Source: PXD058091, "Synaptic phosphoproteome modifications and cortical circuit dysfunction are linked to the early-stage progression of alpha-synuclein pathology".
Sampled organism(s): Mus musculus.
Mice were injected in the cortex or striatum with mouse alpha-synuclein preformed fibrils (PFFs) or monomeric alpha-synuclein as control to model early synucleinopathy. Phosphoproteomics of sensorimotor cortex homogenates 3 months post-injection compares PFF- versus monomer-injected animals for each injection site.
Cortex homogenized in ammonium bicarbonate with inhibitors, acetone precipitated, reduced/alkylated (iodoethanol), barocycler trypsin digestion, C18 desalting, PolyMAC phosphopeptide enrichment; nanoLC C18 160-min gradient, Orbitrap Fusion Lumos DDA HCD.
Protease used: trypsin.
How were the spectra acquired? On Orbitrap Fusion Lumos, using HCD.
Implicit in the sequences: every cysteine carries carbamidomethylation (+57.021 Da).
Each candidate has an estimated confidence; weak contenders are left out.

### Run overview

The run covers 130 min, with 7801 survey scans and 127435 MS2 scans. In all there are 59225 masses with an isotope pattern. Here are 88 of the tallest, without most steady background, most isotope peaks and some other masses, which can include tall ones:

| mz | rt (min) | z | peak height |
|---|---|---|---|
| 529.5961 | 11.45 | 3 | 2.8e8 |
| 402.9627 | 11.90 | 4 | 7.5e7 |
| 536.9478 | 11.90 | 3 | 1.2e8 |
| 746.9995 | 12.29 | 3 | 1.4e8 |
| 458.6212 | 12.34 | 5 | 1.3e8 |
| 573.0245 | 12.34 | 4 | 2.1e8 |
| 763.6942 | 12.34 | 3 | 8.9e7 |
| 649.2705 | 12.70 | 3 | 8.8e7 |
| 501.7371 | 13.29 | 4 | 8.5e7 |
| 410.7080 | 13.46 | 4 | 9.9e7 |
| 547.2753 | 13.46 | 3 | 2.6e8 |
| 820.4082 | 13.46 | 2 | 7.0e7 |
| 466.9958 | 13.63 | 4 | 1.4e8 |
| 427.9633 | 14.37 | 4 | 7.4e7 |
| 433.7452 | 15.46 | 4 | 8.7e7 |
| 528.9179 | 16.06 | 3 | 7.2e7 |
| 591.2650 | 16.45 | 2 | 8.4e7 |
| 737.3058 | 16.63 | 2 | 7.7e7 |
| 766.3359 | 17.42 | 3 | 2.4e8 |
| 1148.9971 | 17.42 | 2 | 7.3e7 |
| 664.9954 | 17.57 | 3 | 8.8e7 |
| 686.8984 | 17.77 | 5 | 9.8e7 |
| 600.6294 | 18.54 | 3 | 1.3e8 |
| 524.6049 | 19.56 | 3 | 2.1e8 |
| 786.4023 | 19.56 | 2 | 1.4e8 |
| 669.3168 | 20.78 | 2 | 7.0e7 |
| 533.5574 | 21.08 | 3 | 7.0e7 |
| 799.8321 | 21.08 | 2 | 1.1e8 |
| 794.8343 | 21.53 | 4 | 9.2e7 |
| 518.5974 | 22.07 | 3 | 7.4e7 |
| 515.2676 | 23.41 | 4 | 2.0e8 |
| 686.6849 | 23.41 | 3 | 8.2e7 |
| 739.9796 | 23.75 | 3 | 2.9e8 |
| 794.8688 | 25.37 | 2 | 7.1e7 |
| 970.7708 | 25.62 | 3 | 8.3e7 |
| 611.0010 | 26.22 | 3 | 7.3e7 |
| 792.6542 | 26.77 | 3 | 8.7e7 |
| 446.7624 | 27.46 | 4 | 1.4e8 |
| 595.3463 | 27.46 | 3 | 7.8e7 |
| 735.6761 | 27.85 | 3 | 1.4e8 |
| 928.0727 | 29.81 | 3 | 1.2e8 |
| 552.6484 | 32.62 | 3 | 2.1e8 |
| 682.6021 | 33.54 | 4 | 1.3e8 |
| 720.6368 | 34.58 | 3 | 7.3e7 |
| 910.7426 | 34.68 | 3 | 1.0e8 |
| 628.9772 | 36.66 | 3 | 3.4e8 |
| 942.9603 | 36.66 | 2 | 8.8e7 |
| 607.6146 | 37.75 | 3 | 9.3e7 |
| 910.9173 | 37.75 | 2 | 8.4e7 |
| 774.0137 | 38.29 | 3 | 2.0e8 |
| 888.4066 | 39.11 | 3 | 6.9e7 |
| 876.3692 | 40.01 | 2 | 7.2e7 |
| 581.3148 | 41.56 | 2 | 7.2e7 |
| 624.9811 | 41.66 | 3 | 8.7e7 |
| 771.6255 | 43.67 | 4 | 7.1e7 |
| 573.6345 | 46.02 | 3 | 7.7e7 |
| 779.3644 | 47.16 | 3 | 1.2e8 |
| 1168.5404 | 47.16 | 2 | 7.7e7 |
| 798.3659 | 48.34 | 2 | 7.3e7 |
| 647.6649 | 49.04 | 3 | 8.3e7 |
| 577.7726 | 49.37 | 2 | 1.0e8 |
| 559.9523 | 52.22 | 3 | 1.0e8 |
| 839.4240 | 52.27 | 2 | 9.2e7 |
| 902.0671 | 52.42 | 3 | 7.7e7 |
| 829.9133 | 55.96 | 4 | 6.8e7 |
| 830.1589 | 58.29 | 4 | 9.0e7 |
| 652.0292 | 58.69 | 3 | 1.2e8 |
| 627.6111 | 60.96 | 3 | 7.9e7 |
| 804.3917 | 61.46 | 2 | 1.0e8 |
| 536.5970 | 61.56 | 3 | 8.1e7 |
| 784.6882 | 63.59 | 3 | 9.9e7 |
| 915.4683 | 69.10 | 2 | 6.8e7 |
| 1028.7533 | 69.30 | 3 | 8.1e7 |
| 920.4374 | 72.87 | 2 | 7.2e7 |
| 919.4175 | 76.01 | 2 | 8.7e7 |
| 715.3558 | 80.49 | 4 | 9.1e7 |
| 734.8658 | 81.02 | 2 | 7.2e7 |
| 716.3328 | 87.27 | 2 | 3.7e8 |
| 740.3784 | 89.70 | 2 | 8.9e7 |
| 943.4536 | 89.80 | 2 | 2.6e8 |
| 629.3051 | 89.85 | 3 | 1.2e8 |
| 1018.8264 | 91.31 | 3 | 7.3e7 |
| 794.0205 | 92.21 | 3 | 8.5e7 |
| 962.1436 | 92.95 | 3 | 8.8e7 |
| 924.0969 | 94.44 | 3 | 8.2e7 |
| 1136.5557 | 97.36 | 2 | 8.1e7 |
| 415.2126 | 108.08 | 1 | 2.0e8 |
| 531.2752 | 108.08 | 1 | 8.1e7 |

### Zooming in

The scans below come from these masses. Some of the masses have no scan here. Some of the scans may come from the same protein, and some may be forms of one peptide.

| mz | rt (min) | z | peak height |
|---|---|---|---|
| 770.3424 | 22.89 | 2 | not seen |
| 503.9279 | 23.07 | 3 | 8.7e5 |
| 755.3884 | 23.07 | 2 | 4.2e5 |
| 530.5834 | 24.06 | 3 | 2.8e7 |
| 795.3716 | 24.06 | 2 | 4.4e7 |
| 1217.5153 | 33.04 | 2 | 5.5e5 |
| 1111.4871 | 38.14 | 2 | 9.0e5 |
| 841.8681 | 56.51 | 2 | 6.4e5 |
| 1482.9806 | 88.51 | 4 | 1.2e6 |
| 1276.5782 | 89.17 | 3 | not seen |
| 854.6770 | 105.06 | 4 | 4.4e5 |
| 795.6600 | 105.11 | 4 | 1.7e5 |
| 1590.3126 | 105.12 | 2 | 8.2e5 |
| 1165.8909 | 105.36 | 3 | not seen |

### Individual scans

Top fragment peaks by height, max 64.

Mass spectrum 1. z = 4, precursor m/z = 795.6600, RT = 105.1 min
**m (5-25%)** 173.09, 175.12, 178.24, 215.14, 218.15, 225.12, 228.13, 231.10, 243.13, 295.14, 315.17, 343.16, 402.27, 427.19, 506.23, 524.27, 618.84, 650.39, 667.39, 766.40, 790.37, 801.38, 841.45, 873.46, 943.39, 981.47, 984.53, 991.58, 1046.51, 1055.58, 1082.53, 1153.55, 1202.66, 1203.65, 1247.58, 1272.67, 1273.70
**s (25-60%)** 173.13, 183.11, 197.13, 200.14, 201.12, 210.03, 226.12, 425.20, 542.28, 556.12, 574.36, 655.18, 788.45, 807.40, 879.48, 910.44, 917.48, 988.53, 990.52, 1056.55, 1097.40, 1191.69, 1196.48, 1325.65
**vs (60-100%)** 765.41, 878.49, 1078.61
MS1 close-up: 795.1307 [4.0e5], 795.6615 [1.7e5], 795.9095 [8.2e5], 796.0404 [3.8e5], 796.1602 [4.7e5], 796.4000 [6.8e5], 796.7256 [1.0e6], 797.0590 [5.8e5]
Interpretation: LSNVSSSGSINLLES(ph)PQLATLAEDVTAALAK
How sure: 80%
Lower-ranked matches: none
Source protein: Microtubule-associated protein 2 (Map2, P20357), if the peptide is right
Matched peaks: y2+ 218.15 | y4+ 402.27 | y6+ 574.36 | y8+ 788.45 | y9+ 917.48 | y10+ 988.53 | y12+ 1202.66 | y13+ 1273.70 | b2+ 201.12 | b3+ 315.17 | b11+ 1046.51 | b13+ 1272.67 | y2-H2O+ 200.14 | b2-H2O+ 183.11 | b9-H2O+ 801.38 | a2+ 173.13

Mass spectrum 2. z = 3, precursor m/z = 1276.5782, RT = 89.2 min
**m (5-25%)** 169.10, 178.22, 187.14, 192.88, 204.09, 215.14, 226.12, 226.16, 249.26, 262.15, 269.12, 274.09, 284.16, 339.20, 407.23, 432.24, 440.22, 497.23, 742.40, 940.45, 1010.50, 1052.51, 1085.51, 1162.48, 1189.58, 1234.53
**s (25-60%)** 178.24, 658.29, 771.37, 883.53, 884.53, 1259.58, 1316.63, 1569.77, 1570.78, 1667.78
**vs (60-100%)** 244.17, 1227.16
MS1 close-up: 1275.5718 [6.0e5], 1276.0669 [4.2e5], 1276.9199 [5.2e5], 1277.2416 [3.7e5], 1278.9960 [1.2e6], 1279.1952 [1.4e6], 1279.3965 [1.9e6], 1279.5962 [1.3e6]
Interpretation: TLS(ph)MENIQSLNAAYATSGPMYLSDHEGVASTTYPK
How sure: 60%
Lower-ranked matches: TLSMENIQSLNAAYATS(ph)GPMYLSDHEGVASTTYPK (confidence 5%); TLSMENIQS(ph)LNAAYATSGPMYLSDHEGVASTTYPK (confidence 5%)
Source protein: ERC protein 2 (Erc2, Q6PH08), if the peptide is right
Matched peaks for the leading candidate: y2+ 244.17 | y3+ 407.23 | y10+ 1052.51 | y11+ 1189.58 | y15+ 1667.78 | b2+ 215.14 | y2-H2O+ 226.16 | b3-H3PO4+ 284.16 | b6-H3PO4+ 658.29 | b7-H3PO4+ 771.37 | a2+ 187.14

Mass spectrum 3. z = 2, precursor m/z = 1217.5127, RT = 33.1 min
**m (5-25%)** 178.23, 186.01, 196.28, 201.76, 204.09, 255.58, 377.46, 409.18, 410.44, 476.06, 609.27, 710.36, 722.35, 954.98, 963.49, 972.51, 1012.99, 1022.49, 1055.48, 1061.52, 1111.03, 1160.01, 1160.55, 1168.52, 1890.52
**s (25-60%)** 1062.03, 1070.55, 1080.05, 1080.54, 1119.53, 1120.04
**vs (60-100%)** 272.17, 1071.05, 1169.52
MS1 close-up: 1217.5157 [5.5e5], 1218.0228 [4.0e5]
Interpretation: VDHGAEIITQS(ph)PSRSS(ph)VAS(ph)PR
How sure: 15%
Lower-ranked matches: VDHGAEIITQS(ph)PSRS(ph)SVAS(ph)PR (confidence 10%); VDHGAEIITQS(ph)PS(ph)RSSVAS(ph)PR (confidence 10%); VDHGAEIIT(ph)QS(ph)PSRSSVAS(ph)PR (confidence 5%)
Source protein: Microtubule-associated protein 2 (Map2, P20357), if the peptide is right
Matched peaks for the leading candidate: y2+ 272.17 | b4+ 409.18 | b6+ 609.27 | b7+ 722.35 | parent-H3PO4++ 1168.52

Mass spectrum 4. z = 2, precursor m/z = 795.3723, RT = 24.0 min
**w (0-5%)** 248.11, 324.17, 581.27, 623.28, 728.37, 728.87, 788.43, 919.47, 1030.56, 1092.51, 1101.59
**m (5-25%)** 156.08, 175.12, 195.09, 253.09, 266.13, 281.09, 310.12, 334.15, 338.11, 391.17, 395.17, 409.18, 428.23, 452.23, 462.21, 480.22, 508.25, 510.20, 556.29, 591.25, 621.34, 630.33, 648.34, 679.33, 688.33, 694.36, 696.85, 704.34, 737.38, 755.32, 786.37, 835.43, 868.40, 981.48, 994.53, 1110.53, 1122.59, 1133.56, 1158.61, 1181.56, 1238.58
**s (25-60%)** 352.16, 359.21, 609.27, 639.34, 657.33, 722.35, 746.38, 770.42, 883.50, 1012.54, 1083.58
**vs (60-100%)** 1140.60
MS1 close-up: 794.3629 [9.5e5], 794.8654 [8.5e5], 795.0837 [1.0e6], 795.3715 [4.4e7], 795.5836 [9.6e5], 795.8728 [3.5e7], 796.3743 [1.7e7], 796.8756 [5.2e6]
Interpretation: VDHGAEIITQS(ph)PSR
How sure: 98%
Lower-ranked matches: none
Source protein: Microtubule-associated protein 2 (Map2, P20357)
Matched peaks: y1+ 175.12 | y3+ 359.21 | y6+ 755.32 | y7+ 868.40 | y8+ 981.48 | y9+ 1110.53 | y10+ 1181.56 | y11+ 1238.58 | y12++ 688.33 | b3+ 352.16 | b4+ 409.18 | b5+ 480.22 | b6+ 609.27 | b7+ 722.35 | b8+ 835.43 | y4-H3PO4+ 428.23 | y5-H3PO4+ 556.29 | y6-H3PO4+ 657.33 | y7-H3PO4+ 770.42 | y8-H3PO4+ 883.50 | y9-H3PO4+ 1012.54 | y9-H2O+ 1092.51 | y10-H3PO4+ 1083.58 | y11-H3PO4+ 1140.60 | y12-H3PO4++ 639.34 | y12-H2O++ 679.33 | y13-H3PO4++ 696.85 | b3-H2O+ 334.15 | b4-H2O+ 391.17 | b5-H2O+ 462.21 | b6-H2O+ 591.25 | b7-H2O+ 704.34 | b11-H3PO4+ 1133.56 | a3+ 324.17 | a5+ 452.23 | a6+ 581.27 | a7+ 694.36 | parent-H3PO4++ 746.38 | parent-H2O++ 786.37 | int HG 195.09 | int DH 253.09 | int HGA 266.13 | int DHG 310.12 | int HGAE 395.17 | int ITQS(ph) 510.20

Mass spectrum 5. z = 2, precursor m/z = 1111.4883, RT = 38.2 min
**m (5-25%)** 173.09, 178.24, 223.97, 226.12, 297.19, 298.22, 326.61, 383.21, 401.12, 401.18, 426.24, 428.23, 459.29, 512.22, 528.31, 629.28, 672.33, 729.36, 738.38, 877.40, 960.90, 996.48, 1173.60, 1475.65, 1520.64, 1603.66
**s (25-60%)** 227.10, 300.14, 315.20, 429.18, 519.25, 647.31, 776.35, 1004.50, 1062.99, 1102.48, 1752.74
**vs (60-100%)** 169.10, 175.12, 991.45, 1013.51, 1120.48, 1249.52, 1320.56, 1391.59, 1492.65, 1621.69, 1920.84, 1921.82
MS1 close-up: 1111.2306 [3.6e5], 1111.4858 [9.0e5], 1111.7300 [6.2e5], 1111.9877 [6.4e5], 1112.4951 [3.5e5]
Interpretation: (ac)-MKPAMETAAEENTEQSQER
How sure: 98%
Lower-ranked matches: none
Source protein: Neuronal membrane glycoprotein M6-b (Gpm6b, P35803)
Matched peaks: y1+ 175.12 | y4+ 519.25 | y5+ 647.31 | y6+ 776.35 | y7+ 877.40 | y8+ 991.45 | y9+ 1120.48 | y10+ 1249.52 | y11+ 1320.56 | y12+ 1391.59 | y13+ 1492.65 | y14+ 1621.69 | y15+ 1752.74 | y17+ 1920.84 | y17++ 960.90 | b10+ 1102.48 | y13-NH3+ 1475.65 | y14-H2O+ 1603.66 | int PA 169.10 | int TA 173.09 | int KPA 297.19 | int PAM 300.14 | int KPAM 428.23 | int PAME 429.18

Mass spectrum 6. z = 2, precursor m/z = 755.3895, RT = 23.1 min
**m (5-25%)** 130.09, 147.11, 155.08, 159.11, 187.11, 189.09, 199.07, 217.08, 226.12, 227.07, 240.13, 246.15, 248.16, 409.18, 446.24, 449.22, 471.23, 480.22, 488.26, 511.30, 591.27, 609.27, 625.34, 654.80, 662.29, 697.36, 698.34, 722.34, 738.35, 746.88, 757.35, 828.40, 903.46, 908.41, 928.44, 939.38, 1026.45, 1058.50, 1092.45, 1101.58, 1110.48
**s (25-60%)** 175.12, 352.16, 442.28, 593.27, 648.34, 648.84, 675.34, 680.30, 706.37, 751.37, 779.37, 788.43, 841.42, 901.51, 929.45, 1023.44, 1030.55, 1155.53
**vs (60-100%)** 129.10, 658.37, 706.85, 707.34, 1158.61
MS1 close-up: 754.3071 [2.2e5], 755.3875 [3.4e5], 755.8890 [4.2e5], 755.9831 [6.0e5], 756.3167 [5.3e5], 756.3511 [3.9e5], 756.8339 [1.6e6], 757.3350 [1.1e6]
Against scan 4, the neutral mass is about 79.97 Da lighter. The peaks in common include scan 4's b3+, b4+, b5+, b6+, b7+ and y1+. Shifted by that mass: scan 4's y6+ to 675.34, y7+ to 788.43, y8+ to 901.51, y9+ to 1030.55, y10+ to 1101.58.
Interpretation: VDHGAEIITQSPSR
How sure: 99%
Lower-ranked matches: none
Source protein: Microtubule-associated protein 2 (Map2, P20357)
Matched peaks: y1+ 175.12 | y4+ 446.24 | y6+ 675.34 | y7+ 788.43 | y8+ 901.51 | y9+ 1030.55 | y10+ 1101.58 | y11+ 1158.61 | y12++ 648.34 | b3+ 352.16 | b4+ 409.18 | b5+ 480.22 | b6+ 609.27 | b7+ 722.34 | a2+ 187.11 | parent-NH3++ 746.88 | y12++ isotope 648.84

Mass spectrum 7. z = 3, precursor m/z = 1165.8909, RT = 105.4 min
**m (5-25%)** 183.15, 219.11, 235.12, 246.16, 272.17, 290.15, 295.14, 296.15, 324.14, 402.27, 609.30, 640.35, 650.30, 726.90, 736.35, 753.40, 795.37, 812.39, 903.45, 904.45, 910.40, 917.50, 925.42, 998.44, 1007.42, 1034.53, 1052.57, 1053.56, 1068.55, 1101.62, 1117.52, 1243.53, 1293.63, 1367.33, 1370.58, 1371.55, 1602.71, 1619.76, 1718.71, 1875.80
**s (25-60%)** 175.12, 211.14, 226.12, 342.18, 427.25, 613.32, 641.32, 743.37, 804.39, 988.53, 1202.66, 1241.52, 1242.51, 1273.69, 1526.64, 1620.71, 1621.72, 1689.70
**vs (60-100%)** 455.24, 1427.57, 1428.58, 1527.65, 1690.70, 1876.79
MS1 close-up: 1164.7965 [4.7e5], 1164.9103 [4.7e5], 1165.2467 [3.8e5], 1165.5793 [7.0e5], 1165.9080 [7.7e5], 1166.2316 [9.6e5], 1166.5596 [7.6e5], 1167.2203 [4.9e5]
Interpretation: RLS(ph)NVSSSGS(ph)INLLES(ph)PQLATLAEDVTAALAK
How sure: 20%
Lower-ranked matches: RLS(ph)NVSSS(ph)GSINLLES(ph)PQLATLAEDVTAALAK (confidence 10%); RLS(ph)NVS(ph)SSGSINLLES(ph)PQLATLAEDVTAALAK (confidence 10%); RLS(ph)NVSS(ph)SGSINLLES(ph)PQLATLAEDVTAALAK (confidence 10%)
Source protein: Microtubule-associated protein 2 (Map2, P20357), if the peptide is right
Matched peaks for the leading candidate: y4+ 402.27 | y9+ 917.50 | y10+ 988.53 | y11+ 1101.62 | y12+ 1202.66 | y13+ 1273.69 | b5+ 650.30 | b15-H3PO4+ 1619.76

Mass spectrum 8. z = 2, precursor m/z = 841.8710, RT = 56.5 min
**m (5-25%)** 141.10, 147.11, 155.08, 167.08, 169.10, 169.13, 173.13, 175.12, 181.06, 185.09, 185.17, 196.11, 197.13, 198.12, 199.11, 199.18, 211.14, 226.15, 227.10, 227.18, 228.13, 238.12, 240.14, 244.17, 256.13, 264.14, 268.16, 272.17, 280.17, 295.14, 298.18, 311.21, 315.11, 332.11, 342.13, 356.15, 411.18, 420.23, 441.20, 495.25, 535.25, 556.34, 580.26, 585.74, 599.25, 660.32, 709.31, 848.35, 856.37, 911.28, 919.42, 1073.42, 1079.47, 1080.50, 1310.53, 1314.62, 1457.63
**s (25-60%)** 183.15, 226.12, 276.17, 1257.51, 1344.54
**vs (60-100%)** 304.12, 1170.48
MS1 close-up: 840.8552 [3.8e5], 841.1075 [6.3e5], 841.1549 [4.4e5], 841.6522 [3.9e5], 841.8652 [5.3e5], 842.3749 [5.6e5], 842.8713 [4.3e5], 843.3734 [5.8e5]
Interpretation: AGPLSSPGCFECCIK
How sure: 99%
Lower-ranked matches: none
Source protein: Neuronal membrane glycoprotein M6-b (Gpm6b, P35803)
Matched peaks: y1+ 147.11 | y3+ 420.23 | y4+ 580.26 | y6+ 856.37 | y8+ 1073.42 | y9+ 1170.48 | y9++ 585.74 | y10+ 1257.51 | y11+ 1344.54 | y12+ 1457.63 | b3+ 226.12 | b6-H2O+ 495.25 | a3+ 198.12 | int GPL 268.16 | int PLS-H2O 280.17 | int PLS 298.18 | int PGC 315.11

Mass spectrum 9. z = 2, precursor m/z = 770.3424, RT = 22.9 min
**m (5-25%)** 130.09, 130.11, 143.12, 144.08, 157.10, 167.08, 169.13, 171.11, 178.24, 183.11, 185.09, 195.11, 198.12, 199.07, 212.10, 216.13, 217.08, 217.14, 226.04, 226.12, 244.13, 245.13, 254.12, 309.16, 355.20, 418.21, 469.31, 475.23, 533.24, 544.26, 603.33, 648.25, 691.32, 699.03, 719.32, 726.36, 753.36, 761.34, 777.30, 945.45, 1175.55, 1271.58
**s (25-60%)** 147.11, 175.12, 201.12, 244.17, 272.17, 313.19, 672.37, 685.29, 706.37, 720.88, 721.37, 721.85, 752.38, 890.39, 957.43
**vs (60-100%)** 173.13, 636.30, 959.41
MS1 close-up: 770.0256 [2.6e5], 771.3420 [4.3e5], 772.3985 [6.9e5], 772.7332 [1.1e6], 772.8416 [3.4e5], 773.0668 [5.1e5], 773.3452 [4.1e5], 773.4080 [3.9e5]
Interpretation: GLPSKS(ph)LEDDNER
How sure: 99%
Lower-ranked matches: none
Source protein: ERC protein 2 (Erc2, Q6PH08)
Matched peaks: y1+ 175.12 | y3+ 418.21 | y4+ 533.24 | y5+ 648.25 | y6+ 777.30 | y7+ 890.39 | y11++ 685.29 | b2+ 171.11 | b4+ 355.20 | y8-H3PO4+ 959.41 | y9-H3PO4++ 544.26 | y11-H3PO4+ 1271.58 | y11-H3PO4++ 636.30 | a2+ 143.12 | parent-H2O++ 761.34 | int PSK 313.19

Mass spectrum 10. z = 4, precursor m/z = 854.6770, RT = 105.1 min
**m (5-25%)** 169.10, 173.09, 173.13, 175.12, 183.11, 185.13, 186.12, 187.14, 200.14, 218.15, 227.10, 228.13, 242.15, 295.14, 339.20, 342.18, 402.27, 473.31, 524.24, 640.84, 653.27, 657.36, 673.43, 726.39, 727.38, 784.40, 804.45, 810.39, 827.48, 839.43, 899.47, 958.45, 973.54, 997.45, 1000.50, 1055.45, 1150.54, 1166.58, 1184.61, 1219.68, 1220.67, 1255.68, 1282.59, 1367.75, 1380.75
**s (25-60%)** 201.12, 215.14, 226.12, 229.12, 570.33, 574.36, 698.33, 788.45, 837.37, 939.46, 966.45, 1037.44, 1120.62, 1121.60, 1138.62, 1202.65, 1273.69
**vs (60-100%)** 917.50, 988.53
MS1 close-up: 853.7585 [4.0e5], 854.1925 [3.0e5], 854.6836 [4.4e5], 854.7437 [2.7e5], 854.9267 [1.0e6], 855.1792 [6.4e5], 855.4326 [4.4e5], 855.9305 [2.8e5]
Interpretation: RLSNVSS(ph)SGSINLLES(ph)PQLATLAEDVTAALAK
How sure: 45%
Lower-ranked matches: RLSNVSSS(ph)GSINLLES(ph)PQLATLAEDVTAALAK (confidence 35%); RLSNVS(ph)SSGSINLLES(ph)PQLATLAEDVTAALAK (confidence 15%)
Source protein: Microtubule-associated protein 2 (Map2, P20357)
Matched peaks for the leading candidate: y2+ 218.15 | y4+ 402.27 | y5+ 473.31 | y6+ 574.36 | y7+ 673.43 | y8+ 788.45 | y9+ 917.50 | y10+ 988.53 | y12+ 1202.65 | y13+ 1273.69 | b5+ 570.33 | b6+ 657.36 | b10+ 1055.45 | b12+ 1282.59 | b13++ 698.33 | y2-H2O+ 200.14 | y2-NH3+ 201.12 | y13-H2O+ 1255.68 | b7-H3PO4+ 726.39 | b10-H2O+ 1037.44 | b11-H2O+ 1150.54 | b12-H3PO4+ 1184.61 | b15-H2O++ 810.39 | b18-H3PO4++ 966.45 | int AT 173.09 | int LA 185.13 | int TL-CO 187.14 | int TL 215.14 | int PQ 226.12 | int IN 228.13 | int QL 242.15 | int PQL 339.20

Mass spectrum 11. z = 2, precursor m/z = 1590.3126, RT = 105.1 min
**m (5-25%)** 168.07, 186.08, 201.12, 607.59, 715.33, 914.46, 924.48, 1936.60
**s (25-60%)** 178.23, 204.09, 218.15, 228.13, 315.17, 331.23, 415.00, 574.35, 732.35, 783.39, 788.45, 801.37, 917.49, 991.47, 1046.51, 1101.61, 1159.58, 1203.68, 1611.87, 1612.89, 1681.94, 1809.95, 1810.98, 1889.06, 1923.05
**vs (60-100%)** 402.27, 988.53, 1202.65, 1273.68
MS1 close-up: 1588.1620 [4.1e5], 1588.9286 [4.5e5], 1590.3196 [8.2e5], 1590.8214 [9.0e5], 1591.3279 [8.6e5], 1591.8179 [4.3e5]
Interpretation: LSNVSSSGSINLLES(ph)PQLATLAEDVTAALAK
How sure: 99%
Lower-ranked matches: none
Source protein: Microtubule-associated protein 2 (Map2, P20357)
Matched peaks: y2+ 218.15 | y3+ 331.23 | y4+ 402.27 | y6+ 574.35 | y8+ 788.45 | y9+ 917.49 | y10+ 988.53 | y11+ 1101.61 | y12+ 1202.65 | y13+ 1273.68 | y16+ 1611.87 | b2+ 201.12 | b3+ 315.17 | b8+ 732.35 | b11+ 1046.51 | b12+ 1159.58 | y18-H3PO4+ 1809.95 | y19-H3PO4+ 1923.05 | b8-NH3+ 715.33 | b9-H2O+ 801.37 | b10-H2O+ 914.46

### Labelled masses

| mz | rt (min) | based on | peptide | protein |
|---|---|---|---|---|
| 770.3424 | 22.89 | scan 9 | GLPSKS(ph)LEDDNER | Erc2 |
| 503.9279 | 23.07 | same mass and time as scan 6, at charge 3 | VDHGAEIITQSPSR | Map2 |
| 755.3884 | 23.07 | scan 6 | VDHGAEIITQSPSR | Map2 |
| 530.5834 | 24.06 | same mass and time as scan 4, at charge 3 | VDHGAEIITQS(ph)PSR | Map2 |
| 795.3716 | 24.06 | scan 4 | VDHGAEIITQS(ph)PSR | Map2 |
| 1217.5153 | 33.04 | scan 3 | VDHGAEIITQS(ph)PSRSS(ph)VAS(ph)PR (only a guess) | Map2, if the peptide is right |
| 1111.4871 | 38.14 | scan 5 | (ac)-MKPAMETAAEENTEQSQER | Gpm6b |
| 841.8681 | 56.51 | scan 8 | AGPLSSPGCFECCIK | Gpm6b |
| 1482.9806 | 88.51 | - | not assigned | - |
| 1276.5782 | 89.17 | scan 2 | TLS(ph)MENIQSLNAAYATSGPMYLSDHEGVASTTYPK (uncertain) | Erc2, if the peptide is right |
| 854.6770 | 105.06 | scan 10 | RLSNVSS(ph)SGSINLLES(ph)PQLATLAEDVTAALAK (site uncertain) | Map2 |
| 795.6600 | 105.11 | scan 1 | LSNVSSSGSINLLES(ph)PQLATLAEDVTAALAK (uncertain) | Map2, if the peptide is right |
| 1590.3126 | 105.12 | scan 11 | LSNVSSSGSINLLES(ph)PQLATLAEDVTAALAK | Map2 |
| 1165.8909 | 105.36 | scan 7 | RLS(ph)NVSSSGS(ph)INLLES(ph)PQLATLAEDVTAALAK (only a guess) | Map2, if the peptide is right |

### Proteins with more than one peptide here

- Scans 4, 6, 10 and 11: 3 peptides of Microtubule-associated protein 2 (Map2, P20357). These scans cover residues 1773-1786 and 1794-1825 of its 1828 residues. Scans 1, 3 and 7 may belong here too.
- Scans 5 and 8: 2 peptides of Neuronal membrane glycoprotein M6-b (Gpm6b, P35803). These scans cover residues 1-19 and 54-68 of its 328 residues.